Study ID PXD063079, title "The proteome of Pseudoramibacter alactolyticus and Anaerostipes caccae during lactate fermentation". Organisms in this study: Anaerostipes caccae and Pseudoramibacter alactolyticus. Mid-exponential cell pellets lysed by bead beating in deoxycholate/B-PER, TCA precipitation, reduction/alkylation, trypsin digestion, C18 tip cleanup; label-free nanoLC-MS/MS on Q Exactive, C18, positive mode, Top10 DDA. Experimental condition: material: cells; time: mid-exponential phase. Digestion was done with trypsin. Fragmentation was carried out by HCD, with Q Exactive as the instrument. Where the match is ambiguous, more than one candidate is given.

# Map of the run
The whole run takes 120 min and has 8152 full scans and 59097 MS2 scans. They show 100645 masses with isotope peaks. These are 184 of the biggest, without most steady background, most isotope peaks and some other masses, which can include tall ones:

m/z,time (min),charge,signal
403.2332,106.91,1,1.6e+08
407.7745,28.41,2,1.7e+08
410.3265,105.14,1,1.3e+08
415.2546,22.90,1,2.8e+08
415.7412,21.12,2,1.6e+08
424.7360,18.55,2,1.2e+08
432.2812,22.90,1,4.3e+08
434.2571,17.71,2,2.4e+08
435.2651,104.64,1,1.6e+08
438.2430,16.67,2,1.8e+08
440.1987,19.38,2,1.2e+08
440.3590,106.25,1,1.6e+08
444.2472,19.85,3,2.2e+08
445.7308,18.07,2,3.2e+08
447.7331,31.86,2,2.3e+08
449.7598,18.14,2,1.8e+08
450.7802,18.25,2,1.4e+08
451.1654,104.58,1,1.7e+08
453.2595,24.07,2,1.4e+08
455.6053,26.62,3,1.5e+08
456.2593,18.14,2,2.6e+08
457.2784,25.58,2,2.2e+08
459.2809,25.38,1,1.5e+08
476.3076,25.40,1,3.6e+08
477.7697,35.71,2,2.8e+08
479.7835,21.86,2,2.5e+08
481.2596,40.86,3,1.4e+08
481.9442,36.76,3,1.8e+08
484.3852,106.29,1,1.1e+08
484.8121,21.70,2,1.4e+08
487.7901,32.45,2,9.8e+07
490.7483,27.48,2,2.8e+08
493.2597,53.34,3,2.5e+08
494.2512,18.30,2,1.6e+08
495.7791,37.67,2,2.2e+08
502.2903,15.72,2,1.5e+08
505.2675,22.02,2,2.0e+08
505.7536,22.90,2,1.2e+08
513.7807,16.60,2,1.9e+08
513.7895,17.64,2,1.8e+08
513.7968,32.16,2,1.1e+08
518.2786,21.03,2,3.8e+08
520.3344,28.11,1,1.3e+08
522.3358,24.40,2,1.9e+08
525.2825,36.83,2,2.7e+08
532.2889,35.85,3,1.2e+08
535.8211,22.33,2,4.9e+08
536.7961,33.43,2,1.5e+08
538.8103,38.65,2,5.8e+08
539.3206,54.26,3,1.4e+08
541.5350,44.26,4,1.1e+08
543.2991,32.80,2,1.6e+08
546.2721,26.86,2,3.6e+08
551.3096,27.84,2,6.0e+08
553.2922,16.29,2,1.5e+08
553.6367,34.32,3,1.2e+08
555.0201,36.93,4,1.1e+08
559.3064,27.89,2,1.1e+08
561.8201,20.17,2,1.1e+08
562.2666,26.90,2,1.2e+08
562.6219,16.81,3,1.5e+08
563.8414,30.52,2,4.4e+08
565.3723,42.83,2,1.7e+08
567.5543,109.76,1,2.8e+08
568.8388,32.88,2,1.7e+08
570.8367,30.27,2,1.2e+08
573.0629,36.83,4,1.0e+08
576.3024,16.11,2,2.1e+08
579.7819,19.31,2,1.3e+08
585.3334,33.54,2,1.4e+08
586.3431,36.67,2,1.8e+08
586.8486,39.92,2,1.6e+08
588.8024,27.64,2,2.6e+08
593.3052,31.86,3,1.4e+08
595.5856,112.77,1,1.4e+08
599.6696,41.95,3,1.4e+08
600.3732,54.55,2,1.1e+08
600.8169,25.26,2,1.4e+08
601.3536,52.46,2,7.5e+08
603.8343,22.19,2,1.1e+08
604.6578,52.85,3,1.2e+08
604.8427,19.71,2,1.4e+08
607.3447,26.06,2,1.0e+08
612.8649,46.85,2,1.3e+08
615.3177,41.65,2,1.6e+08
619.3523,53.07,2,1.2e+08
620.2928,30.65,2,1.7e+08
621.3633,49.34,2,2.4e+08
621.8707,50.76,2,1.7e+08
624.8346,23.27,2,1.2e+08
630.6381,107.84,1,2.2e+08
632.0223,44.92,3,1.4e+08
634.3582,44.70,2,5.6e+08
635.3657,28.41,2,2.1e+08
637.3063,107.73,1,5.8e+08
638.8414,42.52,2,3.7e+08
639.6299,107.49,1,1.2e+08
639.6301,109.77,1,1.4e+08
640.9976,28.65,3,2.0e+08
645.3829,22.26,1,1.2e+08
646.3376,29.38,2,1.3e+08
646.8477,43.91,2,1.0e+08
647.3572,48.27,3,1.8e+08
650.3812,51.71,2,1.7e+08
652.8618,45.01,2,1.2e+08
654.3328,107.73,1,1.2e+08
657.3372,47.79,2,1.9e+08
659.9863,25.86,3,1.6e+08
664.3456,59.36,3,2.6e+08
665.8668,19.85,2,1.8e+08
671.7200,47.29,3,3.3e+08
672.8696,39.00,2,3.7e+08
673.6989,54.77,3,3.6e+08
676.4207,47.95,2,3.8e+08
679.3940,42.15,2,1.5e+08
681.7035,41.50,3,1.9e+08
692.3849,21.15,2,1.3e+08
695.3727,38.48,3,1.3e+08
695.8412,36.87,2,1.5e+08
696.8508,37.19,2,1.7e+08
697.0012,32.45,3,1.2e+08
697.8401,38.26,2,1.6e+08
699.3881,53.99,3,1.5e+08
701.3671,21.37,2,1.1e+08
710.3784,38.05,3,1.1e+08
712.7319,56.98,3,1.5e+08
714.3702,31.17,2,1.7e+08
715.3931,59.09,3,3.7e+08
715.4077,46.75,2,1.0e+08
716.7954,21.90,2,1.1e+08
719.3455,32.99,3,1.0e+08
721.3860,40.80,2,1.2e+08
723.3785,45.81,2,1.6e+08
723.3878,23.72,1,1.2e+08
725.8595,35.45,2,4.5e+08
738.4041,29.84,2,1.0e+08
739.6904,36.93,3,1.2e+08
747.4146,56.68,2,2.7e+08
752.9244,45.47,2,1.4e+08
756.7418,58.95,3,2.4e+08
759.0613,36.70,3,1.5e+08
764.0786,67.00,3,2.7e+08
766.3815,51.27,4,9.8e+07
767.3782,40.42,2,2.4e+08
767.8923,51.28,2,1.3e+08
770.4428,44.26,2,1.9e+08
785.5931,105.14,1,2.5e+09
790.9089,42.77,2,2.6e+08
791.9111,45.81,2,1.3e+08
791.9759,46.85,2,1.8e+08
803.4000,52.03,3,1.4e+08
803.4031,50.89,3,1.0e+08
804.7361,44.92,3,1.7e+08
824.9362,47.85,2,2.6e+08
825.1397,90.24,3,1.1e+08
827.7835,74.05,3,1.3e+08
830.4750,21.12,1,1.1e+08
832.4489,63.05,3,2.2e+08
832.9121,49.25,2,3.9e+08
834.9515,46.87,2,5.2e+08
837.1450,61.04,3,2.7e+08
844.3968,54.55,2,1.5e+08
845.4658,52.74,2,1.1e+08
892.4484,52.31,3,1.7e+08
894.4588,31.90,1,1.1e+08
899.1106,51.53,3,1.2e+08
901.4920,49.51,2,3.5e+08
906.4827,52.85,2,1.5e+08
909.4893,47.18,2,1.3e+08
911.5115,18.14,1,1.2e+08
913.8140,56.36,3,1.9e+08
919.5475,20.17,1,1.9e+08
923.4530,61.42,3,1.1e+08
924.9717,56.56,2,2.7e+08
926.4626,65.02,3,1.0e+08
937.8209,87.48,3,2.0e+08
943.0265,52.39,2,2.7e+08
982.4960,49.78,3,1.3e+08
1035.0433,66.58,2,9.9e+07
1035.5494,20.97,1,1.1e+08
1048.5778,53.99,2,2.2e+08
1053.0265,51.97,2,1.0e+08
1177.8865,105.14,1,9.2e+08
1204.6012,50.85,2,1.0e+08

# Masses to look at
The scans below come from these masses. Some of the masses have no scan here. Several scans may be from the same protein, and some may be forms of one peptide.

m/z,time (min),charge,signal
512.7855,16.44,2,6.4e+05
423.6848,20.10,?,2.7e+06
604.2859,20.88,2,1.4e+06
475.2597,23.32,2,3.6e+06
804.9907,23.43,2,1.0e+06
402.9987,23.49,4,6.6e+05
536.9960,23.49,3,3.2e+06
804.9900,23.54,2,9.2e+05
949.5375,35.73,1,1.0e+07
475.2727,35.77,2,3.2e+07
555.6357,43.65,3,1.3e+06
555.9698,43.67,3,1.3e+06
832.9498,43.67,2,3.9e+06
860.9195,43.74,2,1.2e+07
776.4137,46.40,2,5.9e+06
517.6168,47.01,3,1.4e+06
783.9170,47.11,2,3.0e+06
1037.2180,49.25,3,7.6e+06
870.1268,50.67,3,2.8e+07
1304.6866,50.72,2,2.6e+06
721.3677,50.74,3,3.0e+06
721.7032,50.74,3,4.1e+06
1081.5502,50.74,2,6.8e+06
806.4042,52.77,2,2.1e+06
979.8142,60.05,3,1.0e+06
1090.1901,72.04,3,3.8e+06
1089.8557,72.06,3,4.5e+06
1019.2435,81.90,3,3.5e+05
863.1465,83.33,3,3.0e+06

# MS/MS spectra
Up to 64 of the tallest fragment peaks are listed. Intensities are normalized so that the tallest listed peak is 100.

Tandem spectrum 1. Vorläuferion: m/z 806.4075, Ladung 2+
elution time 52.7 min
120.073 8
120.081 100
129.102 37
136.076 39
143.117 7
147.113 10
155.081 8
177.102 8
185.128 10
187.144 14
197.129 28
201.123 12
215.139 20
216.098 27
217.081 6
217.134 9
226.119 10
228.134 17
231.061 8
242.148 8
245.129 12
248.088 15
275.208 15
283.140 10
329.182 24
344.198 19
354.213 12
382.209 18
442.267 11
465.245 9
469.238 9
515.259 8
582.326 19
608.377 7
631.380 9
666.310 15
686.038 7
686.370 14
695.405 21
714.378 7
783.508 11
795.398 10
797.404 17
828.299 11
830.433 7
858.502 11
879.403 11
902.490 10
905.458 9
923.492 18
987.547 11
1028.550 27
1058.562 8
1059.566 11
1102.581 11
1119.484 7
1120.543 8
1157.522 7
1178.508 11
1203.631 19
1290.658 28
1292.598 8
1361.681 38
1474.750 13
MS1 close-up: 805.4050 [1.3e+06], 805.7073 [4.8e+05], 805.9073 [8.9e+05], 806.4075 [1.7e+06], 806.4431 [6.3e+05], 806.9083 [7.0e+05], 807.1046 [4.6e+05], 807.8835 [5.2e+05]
Marked peaks: y2 248.088, y6 666.310, b2 216.098, b3 329.182, b4 442.267, y2-NH3 231.061, precursor-H2O++ 797.404, immonium F 120.081, immonium Y 136.076
Plausible peptides:
#1 SQLLVQNYTGFLND [70%]
#2 none of these [30%]
From: Protein translocase subunit SecY (secY, B0MGV7, Anaerostipes caccae), if the peptide is right
Looks chimeric with: ITFPGAGVSLIASSEENINEIKK (3+, m/z 806.44): y1 147.113, b2 215.139, y2 275.208, y5 631.380, y7 858.502, y8 987.547, y11 1290.658

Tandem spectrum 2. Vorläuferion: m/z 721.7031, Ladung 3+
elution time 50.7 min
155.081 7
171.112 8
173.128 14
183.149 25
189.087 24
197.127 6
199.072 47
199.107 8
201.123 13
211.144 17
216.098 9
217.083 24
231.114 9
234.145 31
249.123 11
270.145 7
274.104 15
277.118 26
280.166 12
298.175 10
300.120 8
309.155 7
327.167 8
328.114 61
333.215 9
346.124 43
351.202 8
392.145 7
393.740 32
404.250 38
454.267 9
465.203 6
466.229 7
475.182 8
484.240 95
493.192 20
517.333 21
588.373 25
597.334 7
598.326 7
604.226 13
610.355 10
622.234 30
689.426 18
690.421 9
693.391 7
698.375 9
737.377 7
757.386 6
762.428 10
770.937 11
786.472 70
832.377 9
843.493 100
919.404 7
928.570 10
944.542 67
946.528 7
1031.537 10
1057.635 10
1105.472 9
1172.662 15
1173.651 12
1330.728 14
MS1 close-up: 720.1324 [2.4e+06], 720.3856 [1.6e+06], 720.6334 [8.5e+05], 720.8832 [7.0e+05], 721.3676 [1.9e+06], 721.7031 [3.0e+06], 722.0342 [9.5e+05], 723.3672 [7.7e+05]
Marked peaks: y2 234.145, y3 333.215, y4 404.250, y5 517.333, y6 588.373, y7 689.426, y8 786.472, y8++ 393.740, y9 843.493, y10 944.542, y11 1057.635, y12 1172.662, y14 1330.728, y16++ 770.937, b2 217.083, b3 346.124, b4 493.192, b5 622.234, b7 832.377, b8 919.404, b10 1105.472, y16-NH3++ 762.428, b2-H2O 199.072, b3-H2O 328.114, b4-H2O 475.182, b5-H2O 604.226, a2 189.087, int. GP 155.081, int. AV 171.112, int. LS-CO 173.128, int. PL-CO 183.149, int. PT 199.107, int. LS 201.123, int. PL 211.144, int. EF-CO 249.123, int. PTA 270.145, int. SAD 274.104, int. EF 277.118, int. PLS-H2O 280.166, int. PLS 298.175, int. GPTA 327.167, int. PTAIA 454.267, int. PLSAD 484.240
Plausible peptides:
#1 DTEFEPLSADLTGPTAIAVSK via the M+1 peak [99%]
From: Large ribosomal subunit protein uL10 (rplJ, B0MHE3, Anaerostipes caccae)

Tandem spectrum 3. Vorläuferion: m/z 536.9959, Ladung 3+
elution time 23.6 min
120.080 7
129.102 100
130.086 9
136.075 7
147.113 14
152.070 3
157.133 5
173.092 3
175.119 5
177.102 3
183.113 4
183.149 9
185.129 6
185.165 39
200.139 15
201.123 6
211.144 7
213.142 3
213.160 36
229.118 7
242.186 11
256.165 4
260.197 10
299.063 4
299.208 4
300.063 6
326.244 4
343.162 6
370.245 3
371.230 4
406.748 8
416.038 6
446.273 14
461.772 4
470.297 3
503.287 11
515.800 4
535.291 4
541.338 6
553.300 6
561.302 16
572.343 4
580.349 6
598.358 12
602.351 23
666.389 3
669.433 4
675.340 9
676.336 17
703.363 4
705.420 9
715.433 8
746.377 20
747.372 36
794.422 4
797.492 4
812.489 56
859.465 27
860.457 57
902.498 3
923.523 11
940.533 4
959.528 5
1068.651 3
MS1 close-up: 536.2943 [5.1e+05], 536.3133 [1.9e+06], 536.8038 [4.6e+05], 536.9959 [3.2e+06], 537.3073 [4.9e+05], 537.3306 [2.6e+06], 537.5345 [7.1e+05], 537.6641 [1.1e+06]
Marked peaks: y1 147.113, y2 260.197, y4 503.287, y5 602.351, y6 715.433, y7 812.489, y7++ 406.748, y8 940.533, y9 1068.651, y12++ 705.420, b2 200.139, b3 299.208, b5 541.338, b6 669.433, b7 797.492, y1-H2O 129.102, y1-NH3 130.086, y2-H2O 242.186, y3-H2O 371.230, y8-NH3 923.523, y8-H2O++ 461.772, b2-NH3 183.113, b12-H2O++ 666.389, int. VNE 343.162, int. LKQ 370.245, int. KVEL 470.297, int. PIVNE 553.300
Plausible peptides:
#1 AKVELKQPIVNEIK [99%]
From: Large ribosomal subunit protein uL10 (rplJ, B0MHE3, Anaerostipes caccae)

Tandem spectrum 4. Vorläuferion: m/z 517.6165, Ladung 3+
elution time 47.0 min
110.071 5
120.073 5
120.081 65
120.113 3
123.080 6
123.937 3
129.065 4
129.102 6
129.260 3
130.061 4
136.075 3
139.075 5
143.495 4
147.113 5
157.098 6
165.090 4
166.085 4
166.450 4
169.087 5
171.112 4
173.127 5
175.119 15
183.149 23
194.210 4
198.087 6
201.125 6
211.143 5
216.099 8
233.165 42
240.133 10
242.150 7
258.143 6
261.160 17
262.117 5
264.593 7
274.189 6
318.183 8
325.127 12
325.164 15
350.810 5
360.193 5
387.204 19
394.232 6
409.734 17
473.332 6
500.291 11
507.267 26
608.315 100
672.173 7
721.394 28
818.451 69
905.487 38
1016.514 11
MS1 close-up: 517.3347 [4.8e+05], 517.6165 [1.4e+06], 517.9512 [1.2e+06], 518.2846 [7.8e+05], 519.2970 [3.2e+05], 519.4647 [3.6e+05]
Marked peaks: y1 175.119, y4 507.267, y5 608.315, y6 721.394, y7 818.451, y7++ 409.734, y8 905.487, b2 261.160, b3 318.183, y9-NH3 1016.514, b4-H2O 387.204, b5-H2O 500.291, a2 233.165, int. LG 171.112, int. SI-CO 173.127, int. PI-CO 183.149, int. QS-H2O 198.087, int. SI 201.125, int. PI 211.143, int. QS 216.099, int. LGS-H2O 240.133, int. IQ 242.150, int. LGS 258.143, int. NF 262.117, immonium F 120.081
Plausible peptides:
#1 FLGSIQSPITNFAR [99%]
From: Large ribosomal subunit protein uL10 (rplJ, B0MHE3, Anaerostipes caccae)

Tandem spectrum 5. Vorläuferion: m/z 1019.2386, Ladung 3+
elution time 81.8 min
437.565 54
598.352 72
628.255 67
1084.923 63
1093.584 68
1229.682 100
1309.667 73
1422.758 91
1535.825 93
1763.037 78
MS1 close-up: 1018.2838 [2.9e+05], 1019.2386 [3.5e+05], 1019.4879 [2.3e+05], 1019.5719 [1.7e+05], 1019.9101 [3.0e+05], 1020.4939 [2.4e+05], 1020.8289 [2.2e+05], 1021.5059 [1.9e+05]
Marked peaks: y10 1093.584, y12 1309.667, y13 1422.758, y14 1535.825, y22++ 1229.682, b5 598.352
Plausible peptides:
#1 VELKQPIVNEIKELLTDAQSAVLVSYR [60%]
#2 none of these [40%]
From: Large ribosomal subunit protein uL10 (rplJ, B0MHE3, Anaerostipes caccae), if the peptide is right

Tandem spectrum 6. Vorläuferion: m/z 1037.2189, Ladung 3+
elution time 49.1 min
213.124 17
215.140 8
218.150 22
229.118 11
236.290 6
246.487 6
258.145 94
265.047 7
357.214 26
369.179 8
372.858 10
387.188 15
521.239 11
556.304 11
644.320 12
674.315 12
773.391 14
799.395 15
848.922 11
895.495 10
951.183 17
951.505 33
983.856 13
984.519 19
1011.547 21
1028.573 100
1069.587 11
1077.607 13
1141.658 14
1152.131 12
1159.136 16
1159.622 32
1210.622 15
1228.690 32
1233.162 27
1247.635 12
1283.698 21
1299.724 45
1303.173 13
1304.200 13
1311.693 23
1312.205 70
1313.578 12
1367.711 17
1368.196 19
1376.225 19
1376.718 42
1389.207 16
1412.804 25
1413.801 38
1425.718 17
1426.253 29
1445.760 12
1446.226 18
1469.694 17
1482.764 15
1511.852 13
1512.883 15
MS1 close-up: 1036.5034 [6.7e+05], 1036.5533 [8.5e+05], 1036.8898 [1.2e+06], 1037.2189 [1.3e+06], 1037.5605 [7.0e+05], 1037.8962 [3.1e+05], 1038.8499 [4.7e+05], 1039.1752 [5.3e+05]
Marked peaks: y2 218.150, y9 1028.573, y10 1141.658, y11 1228.690, y12 1299.724, y13 1412.804, y20++ 1077.607, y21++ 1159.136, y24++ 1311.693, y25++ 1376.225, y27+++ 983.856, b3 258.145, b4 357.214, b7 644.320, b23++ 1210.622, b26++ 1389.207, b27++ 1445.760, y9-NH3 1011.547, y24-NH3++ 1303.173, y25-NH3++ 1367.711, b8-H2O 773.391, int. VE 229.118, int. VEGT 387.188, y24++ 13C 1312.205, y25++ 13C 1376.718, y13 13C 1413.801
Plausible peptides:
#1 SAVVEGTFYDKDGVQVIASIPSRDELLAK via the M+2 peak [95%]
From: Large ribosomal subunit protein uL10 (rplJ, B0MHE3, Anaerostipes caccae)

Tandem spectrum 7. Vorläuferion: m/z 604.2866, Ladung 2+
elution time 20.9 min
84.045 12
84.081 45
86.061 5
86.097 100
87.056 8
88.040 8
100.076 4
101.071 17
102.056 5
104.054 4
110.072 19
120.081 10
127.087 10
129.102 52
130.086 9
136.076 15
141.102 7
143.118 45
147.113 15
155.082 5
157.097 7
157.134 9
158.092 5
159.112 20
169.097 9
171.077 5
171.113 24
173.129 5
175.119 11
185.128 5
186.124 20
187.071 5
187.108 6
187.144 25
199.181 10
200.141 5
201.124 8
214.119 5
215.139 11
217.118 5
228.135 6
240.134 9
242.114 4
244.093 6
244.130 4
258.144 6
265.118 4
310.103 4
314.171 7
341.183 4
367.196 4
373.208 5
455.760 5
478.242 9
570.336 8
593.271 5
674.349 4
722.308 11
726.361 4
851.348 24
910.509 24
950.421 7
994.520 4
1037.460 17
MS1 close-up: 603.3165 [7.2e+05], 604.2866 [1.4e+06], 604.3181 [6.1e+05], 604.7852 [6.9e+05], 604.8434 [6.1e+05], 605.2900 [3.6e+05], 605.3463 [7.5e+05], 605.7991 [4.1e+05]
Marked peaks: y1 175.119, y4 478.242, y5 593.271, y6 722.308, y7 851.348, y8 950.421, y9 1037.460, b2 171.113, b3 258.144, y1-NH3 158.092, b3-H2O 240.134, a2 143.118, immonium E-H2O 84.045, immonium L/I 86.097, immonium D 88.040, immonium E 102.056, immonium M 104.054
Plausible peptides:
#1 GISVEEDTAMR [99%]
From: Large ribosomal subunit protein uL10 (rplJ, B0MHE3, Anaerostipes caccae)

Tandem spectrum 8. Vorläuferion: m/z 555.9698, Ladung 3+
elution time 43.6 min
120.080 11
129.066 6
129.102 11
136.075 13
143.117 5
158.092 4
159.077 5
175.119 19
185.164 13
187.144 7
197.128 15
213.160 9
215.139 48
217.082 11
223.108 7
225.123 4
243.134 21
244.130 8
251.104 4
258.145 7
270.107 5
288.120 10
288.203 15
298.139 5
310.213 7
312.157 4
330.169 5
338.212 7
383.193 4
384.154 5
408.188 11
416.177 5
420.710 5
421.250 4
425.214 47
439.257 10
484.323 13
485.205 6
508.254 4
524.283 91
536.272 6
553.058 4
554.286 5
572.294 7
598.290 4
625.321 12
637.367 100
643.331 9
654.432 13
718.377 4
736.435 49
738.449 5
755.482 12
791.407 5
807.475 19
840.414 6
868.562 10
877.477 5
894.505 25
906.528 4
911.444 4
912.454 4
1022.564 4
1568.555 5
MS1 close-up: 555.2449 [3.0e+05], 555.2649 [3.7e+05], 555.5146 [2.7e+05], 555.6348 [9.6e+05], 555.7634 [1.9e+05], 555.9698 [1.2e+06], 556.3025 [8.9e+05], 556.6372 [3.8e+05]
Marked peaks: y1 175.119, y3 425.214, y4 524.283, y5 637.367, y6 736.435, y7 807.475, y8 894.505, y9 1022.564, b2 243.134, b5 572.294, b6 643.331, y1-NH3 158.092, y3-NH3 408.188, y8-NH3 877.477, b2-H2O 225.123, b4-H2O 439.257, b5-H2O 554.286, b6-H2O 625.321, b8-H2O 840.414, b9-H2O 911.444, a2 215.139, int. SA 159.077, int. VL-CO 185.164, int. VL 213.160, int. TD 217.082, int. SY-CO 223.108, int. SY 251.104, int. SAV 258.145, int. TDA-H2O 270.107, int. TDA 288.120, int. LTD-H2O 312.157, int. LTD 330.169, int. TDAQ 416.177, immonium Y 136.075, b9-H2O 13C 912.454
Plausible peptides:
#1 ELLTDAQSAVLVSYR via the M+1 peak [99%]
From: Large ribosomal subunit protein uL10 (rplJ, B0MHE3, Anaerostipes caccae)

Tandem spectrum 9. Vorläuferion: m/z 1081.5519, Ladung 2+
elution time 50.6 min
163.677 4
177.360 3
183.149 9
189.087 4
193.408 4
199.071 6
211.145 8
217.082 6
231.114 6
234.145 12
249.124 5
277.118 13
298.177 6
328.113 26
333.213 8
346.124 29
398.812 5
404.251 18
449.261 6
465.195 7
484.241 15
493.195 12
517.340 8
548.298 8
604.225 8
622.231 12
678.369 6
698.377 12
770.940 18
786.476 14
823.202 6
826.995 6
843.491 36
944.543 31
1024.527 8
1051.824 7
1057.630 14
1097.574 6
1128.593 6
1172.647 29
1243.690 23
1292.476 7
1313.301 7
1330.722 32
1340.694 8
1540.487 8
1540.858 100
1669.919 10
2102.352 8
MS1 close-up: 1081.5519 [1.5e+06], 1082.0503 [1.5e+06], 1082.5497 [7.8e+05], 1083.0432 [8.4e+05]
Marked peaks: y2 234.145, y3 333.213, y4 404.251, y5 517.340, y8 786.476, y9 843.491, y10 944.543, y11 1057.630, y12 1172.647, y13 1243.690, y14 1330.722, y16 1540.858, y16++ 770.940, y17 1669.919, b2 217.082, b3 346.124, b4 493.195, b5 622.231, b2-H2O 199.071, b3-H2O 328.113, b5-H2O 604.225, a2 189.087, a4 465.195, int. PL-CO 183.149, int. PL 211.145, int. EF-CO 249.124, int. EF 277.118, int. PLS 298.177, int. PLSAD 484.241
Plausible peptides:
#1 DTEFEPLSADLTGPTAIAVSK [99%]
From: Large ribosomal subunit protein uL10 (rplJ, B0MHE3, Anaerostipes caccae)

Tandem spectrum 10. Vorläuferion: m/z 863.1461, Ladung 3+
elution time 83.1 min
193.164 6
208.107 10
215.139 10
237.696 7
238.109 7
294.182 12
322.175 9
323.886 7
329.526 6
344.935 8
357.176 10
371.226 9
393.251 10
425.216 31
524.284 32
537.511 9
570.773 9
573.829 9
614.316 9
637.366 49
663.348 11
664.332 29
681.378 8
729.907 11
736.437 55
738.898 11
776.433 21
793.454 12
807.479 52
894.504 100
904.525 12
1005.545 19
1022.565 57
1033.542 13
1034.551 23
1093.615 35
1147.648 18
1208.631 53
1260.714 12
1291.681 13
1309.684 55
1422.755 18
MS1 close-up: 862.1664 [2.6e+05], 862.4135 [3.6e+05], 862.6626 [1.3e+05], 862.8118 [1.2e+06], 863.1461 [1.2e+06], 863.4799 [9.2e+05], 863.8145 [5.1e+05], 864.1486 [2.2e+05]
Marked peaks: y3 425.216, y4 524.284, y5 637.366, y6 736.437, y7 807.479, y8 894.504, y9 1022.565, y10 1093.615, y11 1208.631, y12 1309.684, y13 1422.755, y9-NH3 1005.545, y12-H2O 1291.681, b2-H2O 208.107, b3-NH3 322.175, b6-H2O 663.348, b6-NH3 664.332, b7-H2O 776.433, b8-H2O 904.525, b9-NH3 1034.551, b10-NH3 1147.648, b10-H2O++ 573.829, b11-NH3 1260.714, b12-NH3++ 681.378, b13-NH3++ 738.898, int. LT 215.139, int. NEI 357.176
Plausible peptides:
#1 QPIVNEIKELLTDAQSAVLVSYR via the M+1 peak [99%]
From: Large ribosomal subunit protein uL10 (rplJ, B0MHE3, Anaerostipes caccae)

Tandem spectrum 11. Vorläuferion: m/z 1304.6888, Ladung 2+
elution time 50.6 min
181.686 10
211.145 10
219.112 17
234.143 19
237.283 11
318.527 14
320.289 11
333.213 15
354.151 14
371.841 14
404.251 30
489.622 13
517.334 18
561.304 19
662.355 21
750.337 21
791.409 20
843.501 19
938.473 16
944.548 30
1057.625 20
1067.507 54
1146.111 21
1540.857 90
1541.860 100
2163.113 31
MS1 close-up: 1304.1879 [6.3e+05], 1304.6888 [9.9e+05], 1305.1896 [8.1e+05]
Marked peaks: y2 234.143, y3 333.213, y4 404.251, y5 517.334, y9 843.501, y10 944.548, y11 1057.625, y16 1540.857, b2 219.112, b5 561.304, b6 662.355, b7 791.409, b8 938.473, b9 1067.507, int. PL 211.145, y16 13C 1541.860
Plausible peptides:
#1 FAVKDTEFEPLSADLTGPTAIAVSK via the M+1 peak [99%]
From: Large ribosomal subunit protein uL10 (rplJ, B0MHE3, Anaerostipes caccae)

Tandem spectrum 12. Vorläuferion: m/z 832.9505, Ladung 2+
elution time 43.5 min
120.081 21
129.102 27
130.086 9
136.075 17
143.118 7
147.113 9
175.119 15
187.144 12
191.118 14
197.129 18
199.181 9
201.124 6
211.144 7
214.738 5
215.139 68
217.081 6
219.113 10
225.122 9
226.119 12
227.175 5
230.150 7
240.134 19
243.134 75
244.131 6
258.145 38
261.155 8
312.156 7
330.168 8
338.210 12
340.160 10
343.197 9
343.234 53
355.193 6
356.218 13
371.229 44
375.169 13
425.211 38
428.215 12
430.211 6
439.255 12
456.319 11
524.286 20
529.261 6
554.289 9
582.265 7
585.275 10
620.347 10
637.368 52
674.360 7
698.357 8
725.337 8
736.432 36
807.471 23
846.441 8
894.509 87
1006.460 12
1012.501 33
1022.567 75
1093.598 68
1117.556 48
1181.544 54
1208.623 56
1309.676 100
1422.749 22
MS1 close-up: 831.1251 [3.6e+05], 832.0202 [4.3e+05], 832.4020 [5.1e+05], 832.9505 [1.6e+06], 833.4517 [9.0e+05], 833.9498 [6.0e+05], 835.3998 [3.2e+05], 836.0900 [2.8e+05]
Marked peaks: y1 175.119, y3 425.211, y4 524.286, y5 637.368, y6 736.432, y7 807.471, y8 894.509, y9 1022.567, y10 1093.598, y11 1208.623, y12 1309.676, y13 1422.749, b2 243.134, b3 356.218, y5-NH3 620.347, b2-H2O 225.122, b3-H2O 338.210, b4-H2O 439.255, b5-H2O 554.289, a2 215.139, int. LL-CO 199.181, int. TD 217.081, int. LL 227.175, int. SAV-H2O 240.134, int. SAV 258.145, int. LTD-H2O 312.156, int. LTD 330.168, int. SAVL 371.229, immonium Y 136.075
Plausible peptides:
#1 ELLTDAQSAVLVSYR [99%]
From: Large ribosomal subunit protein uL10 (rplJ, B0MHE3, Anaerostipes caccae)

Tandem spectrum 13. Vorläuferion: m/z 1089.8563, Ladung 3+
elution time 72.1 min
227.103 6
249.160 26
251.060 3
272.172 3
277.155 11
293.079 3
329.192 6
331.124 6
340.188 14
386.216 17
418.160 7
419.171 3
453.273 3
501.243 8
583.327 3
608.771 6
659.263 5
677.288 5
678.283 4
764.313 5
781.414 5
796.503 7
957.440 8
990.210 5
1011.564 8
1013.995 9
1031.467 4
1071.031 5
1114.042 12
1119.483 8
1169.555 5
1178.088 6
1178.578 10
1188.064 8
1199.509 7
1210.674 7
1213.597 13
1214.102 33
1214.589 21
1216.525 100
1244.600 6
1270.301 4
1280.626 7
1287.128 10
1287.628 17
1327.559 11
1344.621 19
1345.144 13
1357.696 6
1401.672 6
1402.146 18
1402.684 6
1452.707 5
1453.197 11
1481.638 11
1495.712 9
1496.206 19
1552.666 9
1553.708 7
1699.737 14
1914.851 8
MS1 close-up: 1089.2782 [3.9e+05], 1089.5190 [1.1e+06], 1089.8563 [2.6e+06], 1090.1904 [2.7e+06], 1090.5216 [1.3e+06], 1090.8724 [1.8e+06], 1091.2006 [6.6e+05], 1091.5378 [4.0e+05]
Marked peaks: y2 272.172, y3 386.216, y4 501.243, y9 1119.483, y10 1216.525, y10++ 608.771, y12 1481.638, y13 1552.666, y14 1699.737, y16++ 957.440, y17++ 1013.995, y19++ 1114.042, y20++ 1178.088, y21++ 1213.597, y22++ 1287.128, y23++ 1344.621, y24++ 1401.672, y26++ 1495.712, b2 277.155, b22++ 1244.600, y10-NH3 1199.509, y11-NH3 1327.559, y20-NH3++ 1169.555, b6-NH3 677.288, b21-H2O++ 1178.578, a2 249.160, int. PE 227.103, int. TND 331.124, int. STND 418.160, y21++ 13C 1214.102, y22++ 13C 1287.628, y26++ 13C 1496.206
Plausible peptides:
#1 LYSTNDFAQSILTLFAHQPPENYDDNPR via the M+1 peak [95%]
From: Uncharacterized protein (ANACAC_01380, B0MCT8, Anaerostipes caccae)

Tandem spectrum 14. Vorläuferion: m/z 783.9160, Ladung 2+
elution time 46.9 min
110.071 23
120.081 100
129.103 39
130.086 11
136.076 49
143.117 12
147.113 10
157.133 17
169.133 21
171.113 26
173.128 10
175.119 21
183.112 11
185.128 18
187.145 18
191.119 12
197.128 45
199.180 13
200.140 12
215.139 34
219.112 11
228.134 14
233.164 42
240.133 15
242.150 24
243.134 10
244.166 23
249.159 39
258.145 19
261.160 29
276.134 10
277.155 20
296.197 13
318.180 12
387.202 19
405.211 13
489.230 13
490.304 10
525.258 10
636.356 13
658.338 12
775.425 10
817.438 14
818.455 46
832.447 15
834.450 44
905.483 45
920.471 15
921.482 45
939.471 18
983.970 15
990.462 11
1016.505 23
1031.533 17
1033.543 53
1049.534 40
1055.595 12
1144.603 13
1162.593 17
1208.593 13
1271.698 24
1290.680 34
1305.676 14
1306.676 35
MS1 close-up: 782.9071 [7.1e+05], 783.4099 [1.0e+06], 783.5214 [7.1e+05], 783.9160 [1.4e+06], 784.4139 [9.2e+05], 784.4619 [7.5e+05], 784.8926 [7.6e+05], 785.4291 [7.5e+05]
Compared with scan 4, this peptide measures about 15.99 Da heavier. Shared peaks include scan 4's b2, b3 and y1. Shifted by that mass: scan 4's y7 to 834.450, y8 to 921.482.
Marked peaks: y1 175.119, y7 834.450, y8 921.482, y9 1049.534, y12 1306.676, b2 261.160, b3 318.180, b4 405.211, y9-H2O 1031.533, y10-H2O 1144.603, b4-H2O 387.202, a2 233.164, int. LGS-H2O 240.133, int. LGS 258.145, immonium F 120.081
Plausible peptides:
#1 FLGSIQSP[Oxidation]ITNFAR [60%]
#2 none of these [40%]
From: Large ribosomal subunit protein uL10 (rplJ, B0MHE3, Anaerostipes caccae), if the peptide is right

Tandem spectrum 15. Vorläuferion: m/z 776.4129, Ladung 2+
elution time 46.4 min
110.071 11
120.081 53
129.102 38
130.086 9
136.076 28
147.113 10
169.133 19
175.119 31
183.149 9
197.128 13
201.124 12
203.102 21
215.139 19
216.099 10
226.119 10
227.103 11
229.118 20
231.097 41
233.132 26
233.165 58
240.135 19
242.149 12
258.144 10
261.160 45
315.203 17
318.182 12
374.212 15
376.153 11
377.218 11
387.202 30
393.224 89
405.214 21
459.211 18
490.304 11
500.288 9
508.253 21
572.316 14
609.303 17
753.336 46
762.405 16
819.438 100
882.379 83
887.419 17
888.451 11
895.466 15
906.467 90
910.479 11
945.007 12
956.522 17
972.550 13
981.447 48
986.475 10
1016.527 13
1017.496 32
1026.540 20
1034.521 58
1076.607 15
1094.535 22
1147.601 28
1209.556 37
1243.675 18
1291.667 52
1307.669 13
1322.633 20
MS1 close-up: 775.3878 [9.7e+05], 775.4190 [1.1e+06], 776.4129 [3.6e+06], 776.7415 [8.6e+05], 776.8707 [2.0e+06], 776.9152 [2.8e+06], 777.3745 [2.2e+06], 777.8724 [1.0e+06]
Compared with scan 4, the neutral mass is about 0.98 Da heavier. Shared peaks include that scan's b2, b3 and y1. Shifted by that mass: that scan's y4 to 508.253, y5 to 609.303, y7 to 819.438, y8 to 906.467.
Marked peaks: y1 175.119, y3 393.224, y4 508.253, y5 609.303, y7 819.438, y8 906.467, y9 1034.521, y10 1147.601, y12 1291.667, b2 261.160, b3 318.182, b4 405.214, y8-H2O 888.451, y9-H2O 1016.527, y9-NH3 1017.496, b4-H2O 387.202, b5-H2O 500.288, a2 233.165, a4 377.218, int. IT-H2O 197.128, int. SI 201.124, int. IT 215.139, int. QS 216.099, int. LGS-H2O 240.135, int. IQ 242.149, int. LGS 258.144, immonium F 120.081
Plausible peptides:
#1 FLGSIQSPITN[Deamidated]FAR [99%]
From: Large ribosomal subunit protein uL10 (rplJ, B0MHE3, Anaerostipes caccae)

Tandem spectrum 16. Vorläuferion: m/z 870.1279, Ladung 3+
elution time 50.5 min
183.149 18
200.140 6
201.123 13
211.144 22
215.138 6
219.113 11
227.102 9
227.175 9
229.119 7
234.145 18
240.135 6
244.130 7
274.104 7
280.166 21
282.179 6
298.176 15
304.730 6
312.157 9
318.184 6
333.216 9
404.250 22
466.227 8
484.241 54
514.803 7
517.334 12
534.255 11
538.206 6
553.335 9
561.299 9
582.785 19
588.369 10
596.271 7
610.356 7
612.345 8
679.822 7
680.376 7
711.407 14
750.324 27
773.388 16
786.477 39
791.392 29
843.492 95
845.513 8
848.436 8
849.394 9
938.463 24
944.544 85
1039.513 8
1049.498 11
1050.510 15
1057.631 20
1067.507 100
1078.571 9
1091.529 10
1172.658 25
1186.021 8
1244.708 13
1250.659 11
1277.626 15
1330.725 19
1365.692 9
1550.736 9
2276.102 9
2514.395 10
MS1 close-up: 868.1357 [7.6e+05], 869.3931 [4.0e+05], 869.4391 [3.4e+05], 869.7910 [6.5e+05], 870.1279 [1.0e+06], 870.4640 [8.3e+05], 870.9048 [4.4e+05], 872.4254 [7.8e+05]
Marked peaks: y2 234.145, y3 333.216, y4 404.250, y5 517.334, y6 588.369, y8 786.477, y9 843.492, y10 944.544, y11 1057.631, y12 1172.658, y14 1330.725, b2 219.113, b3 318.184, b5 561.299, b7 791.392, b8 938.463, b9 1067.507, b9++ 534.255, b10++ 582.785, b11 1277.626, b14 1550.736, b7-H2O 773.388, b9-H2O 1049.498, a9 1039.513, int. PL-CO 183.149, int. LS 201.123, int. PL 211.144, int. LT 215.138, int. EP 227.102, int. DL 229.119, int. KD 244.130, int. SAD 274.104, int. PLS-H2O 280.166, int. PLS 298.176, int. PLSAD 484.241, int. PTAIAV 553.335, b9-H2O 13C 1050.510
Plausible peptides:
#1 FAVKDTEFEPLSADLTGPTAIAVSK via the M+1 peak [99%]
From: Large ribosomal subunit protein uL10 (rplJ, B0MHE3, Anaerostipes caccae)

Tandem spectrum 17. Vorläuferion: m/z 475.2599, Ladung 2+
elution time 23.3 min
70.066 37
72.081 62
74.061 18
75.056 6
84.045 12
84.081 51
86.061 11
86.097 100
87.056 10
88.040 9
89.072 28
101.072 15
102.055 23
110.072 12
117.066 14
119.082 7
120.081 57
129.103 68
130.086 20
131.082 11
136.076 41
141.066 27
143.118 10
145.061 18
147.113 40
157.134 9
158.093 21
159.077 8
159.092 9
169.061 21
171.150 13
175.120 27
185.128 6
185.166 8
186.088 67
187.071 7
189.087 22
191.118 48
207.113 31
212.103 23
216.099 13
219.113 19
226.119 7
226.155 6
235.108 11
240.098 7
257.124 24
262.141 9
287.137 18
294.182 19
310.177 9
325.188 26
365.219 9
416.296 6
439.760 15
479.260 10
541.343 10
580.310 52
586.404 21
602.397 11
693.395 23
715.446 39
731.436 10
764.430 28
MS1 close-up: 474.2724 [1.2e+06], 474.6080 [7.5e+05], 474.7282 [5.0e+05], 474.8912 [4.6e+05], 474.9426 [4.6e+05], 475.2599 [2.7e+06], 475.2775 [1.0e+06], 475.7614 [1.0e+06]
Marked peaks: y1 147.113, y2 294.182, y3 365.219, y4 479.260, y5 580.310, y6 693.395, y7 764.430, b2 186.088, b3 257.124, y1-H2O 129.103, y1-NH3 130.086, b2-NH3 169.061, b3-NH3 240.098, a2 158.093, int. TNA 287.137, immonium T 74.061, immonium K-NH3 84.081, immonium L/I 86.097, immonium N 87.056, immonium F 120.081
Plausible peptides:
#1 ANALTNAFK [99%]
From: Protein translocase subunit SecY (secY, B0MGV7, Anaerostipes caccae)

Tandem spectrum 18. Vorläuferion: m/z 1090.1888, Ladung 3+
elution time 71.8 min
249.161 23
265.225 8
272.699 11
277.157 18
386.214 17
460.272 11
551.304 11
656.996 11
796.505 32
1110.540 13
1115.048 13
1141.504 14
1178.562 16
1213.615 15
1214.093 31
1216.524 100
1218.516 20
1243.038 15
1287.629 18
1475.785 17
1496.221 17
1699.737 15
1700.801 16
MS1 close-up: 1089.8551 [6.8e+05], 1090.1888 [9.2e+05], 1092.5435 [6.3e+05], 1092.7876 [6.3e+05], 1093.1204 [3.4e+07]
Marked peaks: y3 386.214, y10 1216.524, y14 1699.737, b2 277.157, b21-H2O++ 1178.562, a2 249.161
Plausible peptides:
#1 LYSTNDFAQSILTLFAHQPPENYDDNPR via the M+2 peak [35%]
#2 LYSTNDFAQ[Deamidated]SILTLFAHQPPENYDDNPR via the M+1 peak [20%]
#3 none of these [45%]
A deamidated peptide is hard to tell from a heavier isotope of the unmodified one.
From: Uncharacterized protein (ANACAC_01380, B0MCT8, Anaerostipes caccae), if the peptide is right

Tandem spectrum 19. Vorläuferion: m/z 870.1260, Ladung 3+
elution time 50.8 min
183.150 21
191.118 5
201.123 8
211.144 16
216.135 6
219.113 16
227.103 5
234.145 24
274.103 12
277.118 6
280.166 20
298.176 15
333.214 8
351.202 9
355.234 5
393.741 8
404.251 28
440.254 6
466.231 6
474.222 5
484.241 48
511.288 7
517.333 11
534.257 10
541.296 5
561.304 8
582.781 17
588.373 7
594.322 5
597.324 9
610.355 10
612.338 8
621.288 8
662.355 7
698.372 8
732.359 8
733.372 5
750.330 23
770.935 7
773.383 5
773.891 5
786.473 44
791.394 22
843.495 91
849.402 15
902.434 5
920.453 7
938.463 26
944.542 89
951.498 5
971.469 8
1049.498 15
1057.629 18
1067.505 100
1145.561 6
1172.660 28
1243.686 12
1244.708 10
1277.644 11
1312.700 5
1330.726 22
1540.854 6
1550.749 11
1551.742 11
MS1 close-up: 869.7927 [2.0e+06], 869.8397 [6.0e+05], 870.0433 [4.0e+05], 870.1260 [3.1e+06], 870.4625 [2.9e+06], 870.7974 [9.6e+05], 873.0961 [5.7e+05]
Marked peaks: y2 234.145, y3 333.214, y4 404.251, y5 517.333, y6 588.373, y8 786.473, y8++ 393.741, y9 843.495, y10 944.542, y11 1057.629, y12 1172.660, y13 1243.686, y14 1330.726, y16 1540.854, y16++ 770.935, b2 219.113, b5 561.304, b6 662.355, b7 791.394, b8 938.463, b9 1067.505, b9++ 534.257, b10++ 582.781, b11 1277.644, b14 1550.749, y2-H2O 216.135, b7-H2O 773.383, b8-H2O 920.453, b9-H2O 1049.498, a2 191.118, int. PL-CO 183.150, int. LS 201.123, int. PL 211.144, int. EP 227.103, int. SAD 274.103, int. EF 277.118, int. PLS-H2O 280.166, int. PLS 298.176, int. AIAV 355.234, int. KDTE 474.222, int. PLSAD 484.241, int. PLSADL 597.324, b14 13C 1551.742
Plausible peptides:
#1 FAVKDTEFEPLSADLTGPTAIAVSK via the M+1 peak [99%]
From: Large ribosomal subunit protein uL10 (rplJ, B0MHE3, Anaerostipes caccae)

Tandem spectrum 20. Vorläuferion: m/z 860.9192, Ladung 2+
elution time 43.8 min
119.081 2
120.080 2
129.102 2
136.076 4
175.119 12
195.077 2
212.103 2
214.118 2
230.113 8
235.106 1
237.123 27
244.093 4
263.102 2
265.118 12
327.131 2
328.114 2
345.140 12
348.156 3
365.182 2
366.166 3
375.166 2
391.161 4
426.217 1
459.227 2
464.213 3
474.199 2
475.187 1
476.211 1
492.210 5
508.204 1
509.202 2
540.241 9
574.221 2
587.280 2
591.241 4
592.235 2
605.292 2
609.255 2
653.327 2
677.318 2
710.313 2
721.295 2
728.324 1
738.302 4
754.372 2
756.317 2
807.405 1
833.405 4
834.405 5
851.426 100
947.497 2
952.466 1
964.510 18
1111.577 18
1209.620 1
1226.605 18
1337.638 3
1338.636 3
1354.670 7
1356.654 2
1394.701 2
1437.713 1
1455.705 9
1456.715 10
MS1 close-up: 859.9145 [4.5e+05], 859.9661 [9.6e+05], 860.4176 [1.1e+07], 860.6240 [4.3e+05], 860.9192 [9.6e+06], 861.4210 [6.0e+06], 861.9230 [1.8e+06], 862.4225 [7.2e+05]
Marked peaks: y1 175.119, y4 540.241, y5 653.327, y6 754.372, y7 851.426, y7++ 426.217, y8 964.510, y9 1111.577, y10 1226.605, y11 1354.670, y12 1455.705, b2 265.118, b3 366.166, b5 609.255, b6 756.317, y7-NH3 834.405, y10-NH3++ 605.292, y11-NH3 1337.638, y12-H2O 1437.713, b3-H2O 348.156, b4-H2O 476.211, b5-H2O 591.241, b6-H2O 738.302, a2 237.123, a6 728.324, int. TQ-H2O 212.103, int. TQ 230.113, int. DF-CO 235.106, int. QD 244.093, int. DF 263.102, int. TQD-H2O 327.131, int. TQD 345.140, int. QDF 391.161, int. TQDF 492.210, int. YTQD 508.204, int. PTISYD 677.318, immonium F 120.080, immonium Y 136.076, int. YTQD 13C 509.202, y11-NH3 13C 1338.636, y12 13C 1456.715
Plausible peptides:
#1 TYTQDFIPTISYDR via the M+1 peak [99%]
From: Uncharacterized protein (ANACAC_01380, B0MCT8, Anaerostipes caccae)

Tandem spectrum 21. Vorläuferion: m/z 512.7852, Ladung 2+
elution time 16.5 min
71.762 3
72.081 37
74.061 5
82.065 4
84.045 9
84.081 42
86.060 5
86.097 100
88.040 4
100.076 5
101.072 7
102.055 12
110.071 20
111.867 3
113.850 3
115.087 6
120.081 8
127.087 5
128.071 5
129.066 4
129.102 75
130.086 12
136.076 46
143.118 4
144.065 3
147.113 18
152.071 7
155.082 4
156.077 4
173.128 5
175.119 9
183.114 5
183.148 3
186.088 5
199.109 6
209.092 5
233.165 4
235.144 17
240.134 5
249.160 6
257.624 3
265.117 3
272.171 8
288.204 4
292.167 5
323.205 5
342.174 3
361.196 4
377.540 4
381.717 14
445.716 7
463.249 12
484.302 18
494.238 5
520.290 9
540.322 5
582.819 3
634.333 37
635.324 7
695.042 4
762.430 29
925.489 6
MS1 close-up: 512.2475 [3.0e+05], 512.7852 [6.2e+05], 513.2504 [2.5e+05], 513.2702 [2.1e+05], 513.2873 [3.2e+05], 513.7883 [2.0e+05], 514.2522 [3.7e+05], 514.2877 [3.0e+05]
Marked peaks: y1 175.119, y2 288.204, y4 520.290, y5 634.333, y6 762.430, y6++ 381.717, y7 925.489, y7++ 463.249, a2 235.144, int. YK 292.167, immonium V 72.081, immonium T 74.061, immonium K-NH3 84.081, immonium L/I 86.097, immonium Y 136.076
Plausible peptides:
#1 VYKNTMIR [99%]
From: Large ribosomal subunit protein uL10 (rplJ, B0MHE3, Anaerostipes caccae)

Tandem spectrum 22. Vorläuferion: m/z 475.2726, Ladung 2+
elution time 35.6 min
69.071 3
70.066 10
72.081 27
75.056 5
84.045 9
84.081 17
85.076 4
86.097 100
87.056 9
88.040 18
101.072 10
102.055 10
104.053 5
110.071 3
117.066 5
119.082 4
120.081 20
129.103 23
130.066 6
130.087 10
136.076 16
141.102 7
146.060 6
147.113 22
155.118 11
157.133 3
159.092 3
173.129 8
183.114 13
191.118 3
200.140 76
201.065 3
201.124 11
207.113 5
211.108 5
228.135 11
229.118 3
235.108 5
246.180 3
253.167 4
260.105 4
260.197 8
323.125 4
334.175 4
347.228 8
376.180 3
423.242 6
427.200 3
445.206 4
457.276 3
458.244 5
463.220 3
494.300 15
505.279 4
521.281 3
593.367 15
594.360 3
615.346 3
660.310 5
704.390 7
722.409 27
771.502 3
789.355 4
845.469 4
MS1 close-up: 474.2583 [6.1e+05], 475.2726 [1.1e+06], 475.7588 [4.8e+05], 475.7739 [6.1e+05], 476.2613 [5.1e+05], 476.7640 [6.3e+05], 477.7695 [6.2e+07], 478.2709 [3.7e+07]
Marked peaks: y1 147.113, y2 260.197, y3 347.228, y4 494.300, y5 593.367, y6 722.409, b2 228.135, y1-H2O 129.103, y1-NH3 130.087, b2-NH3 211.108, a1 87.056, a2 200.140, int. SL-CO 173.129, int. SL-H2O 183.114, int. SL 201.124, int. FS-CO 207.113, int. EV 229.118, int. FS 235.108, int. VFS 334.175, int. EVFS 463.220, immonium V 72.081, immonium E-H2O 84.045, immonium K-NH3 84.081, immonium L/I 86.097, immonium E 102.055, immonium F 120.081
Plausible peptides:
#1 NIEVFSLK [99%]
From: Large ribosomal subunit protein uL10 (rplJ, B0MHE3, Anaerostipes caccae)

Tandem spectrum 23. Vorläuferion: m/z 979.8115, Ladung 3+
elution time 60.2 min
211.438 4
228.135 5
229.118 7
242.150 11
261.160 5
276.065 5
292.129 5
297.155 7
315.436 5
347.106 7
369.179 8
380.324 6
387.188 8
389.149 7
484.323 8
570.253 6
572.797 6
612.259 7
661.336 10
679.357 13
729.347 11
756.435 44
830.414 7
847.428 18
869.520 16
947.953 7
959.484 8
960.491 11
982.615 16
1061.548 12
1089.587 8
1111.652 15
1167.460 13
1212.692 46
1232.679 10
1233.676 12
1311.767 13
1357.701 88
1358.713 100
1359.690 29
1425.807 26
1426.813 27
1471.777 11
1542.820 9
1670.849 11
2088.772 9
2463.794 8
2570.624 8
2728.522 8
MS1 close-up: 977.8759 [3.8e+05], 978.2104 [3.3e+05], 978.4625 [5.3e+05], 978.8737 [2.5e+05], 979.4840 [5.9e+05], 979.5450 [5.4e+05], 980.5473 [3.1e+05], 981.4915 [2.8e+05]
Marked peaks: y5 661.336, y6 847.428, y7 960.491, y8 1061.548, y11 1357.701, y11++ 679.357, b2 229.118, b3 389.149, b11 1167.460, int. PAQ 297.155, int. DTAV 387.188, y11 13C 1358.713
Plausible peptides:
#1 LDC[Carbamidomethyl]ASDAFDTAVQALPAQTLWSYHVR via the M+2 peak [90%]
From: Uncharacterized protein (ANACAC_01380, B0MCT8, Anaerostipes caccae)

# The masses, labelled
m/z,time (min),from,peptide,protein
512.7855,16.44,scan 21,VYKNTMIR,rplJ
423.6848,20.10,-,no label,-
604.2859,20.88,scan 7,GISVEEDTAMR,rplJ
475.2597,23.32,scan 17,ANALTNAFK,secY
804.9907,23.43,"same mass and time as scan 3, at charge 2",AKVELKQPIVNEIK,rplJ
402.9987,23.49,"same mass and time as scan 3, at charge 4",AKVELKQPIVNEIK,rplJ
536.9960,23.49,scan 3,AKVELKQPIVNEIK,rplJ
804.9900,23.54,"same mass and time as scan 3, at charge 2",AKVELKQPIVNEIK,rplJ
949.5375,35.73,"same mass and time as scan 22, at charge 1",NIEVFSLK,rplJ
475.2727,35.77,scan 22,NIEVFSLK,rplJ
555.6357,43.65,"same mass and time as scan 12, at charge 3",ELLTDAQSAVLVSYR,rplJ
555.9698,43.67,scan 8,ELLTDAQSAVLVSYR via the M+1 peak,rplJ
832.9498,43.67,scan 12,ELLTDAQSAVLVSYR,rplJ
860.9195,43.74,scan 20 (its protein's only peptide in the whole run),TYTQDFIPTISYDR via the M+1 peak,Uncharacterized protein (B0MCT8) (rests on one peptide)
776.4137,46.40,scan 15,FLGSIQSPITN[Deamidated]FAR,rplJ
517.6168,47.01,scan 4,FLGSIQSPITNFAR,rplJ
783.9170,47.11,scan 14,FLGSIQSP[Oxidation]ITNFAR (uncertain),"rplJ, if the peptide is right"
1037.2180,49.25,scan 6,SAVVEGTFYDKDGVQVIASIPSRDELLAK via the M+2 peak,rplJ
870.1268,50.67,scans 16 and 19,FAVKDTEFEPLSADLTGPTAIAVSK via the M+1 peak,rplJ
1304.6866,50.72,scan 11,FAVKDTEFEPLSADLTGPTAIAVSK via the M+1 peak,rplJ
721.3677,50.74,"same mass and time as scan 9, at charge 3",DTEFEPLSADLTGPTAIAVSK,rplJ
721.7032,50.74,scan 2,DTEFEPLSADLTGPTAIAVSK via the M+1 peak,rplJ
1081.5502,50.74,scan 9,DTEFEPLSADLTGPTAIAVSK,rplJ
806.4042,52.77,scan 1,SQLLVQNYTGFLND (uncertain),"secY, if the peptide is right"
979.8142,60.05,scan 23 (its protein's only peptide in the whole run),LDC[Carbamidomethyl]ASDAFDTAVQALPAQTLWSYHVR via the M+2 peak,Uncharacterized protein (B0MCT8) (rests on one peptide)
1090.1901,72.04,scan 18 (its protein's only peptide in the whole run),LYSTNDFAQSILTLFAHQPPENYDDNPR via the M+2 peak (only a guess),"Uncharacterized protein (B0MCT8), if the peptide is right (rests on one peptide)"
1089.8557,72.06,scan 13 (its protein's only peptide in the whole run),LYSTNDFAQSILTLFAHQPPENYDDNPR via the M+1 peak,Uncharacterized protein (B0MCT8) (rests on one peptide)
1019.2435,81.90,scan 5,VELKQPIVNEIKELLTDAQSAVLVSYR (uncertain),"rplJ, if the peptide is right"
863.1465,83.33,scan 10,QPIVNEIKELLTDAQSAVLVSYR via the M+1 peak,rplJ

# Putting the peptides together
- Scans 2, 3, 4, 6, 7, 8, 9, 10, 11, 12, 15, 16, 19, 21 and 22: 10 peptides of Large ribosomal subunit protein uL10 (rplJ, B0MHE3, Anaerostipes caccae). These scans cover residues 2-41, 53-85 and 101-151 of its 173 residues. Scans 5 and 14 may belong here too.
- Scans 13, 20 and 23: 3 peptides of Uncharacterized protein (ANACAC_01380, B0MCT8, Anaerostipes caccae). These scans cover residues 5-46 and 128-153 of its 161 residues. Scan 18 may belong here too.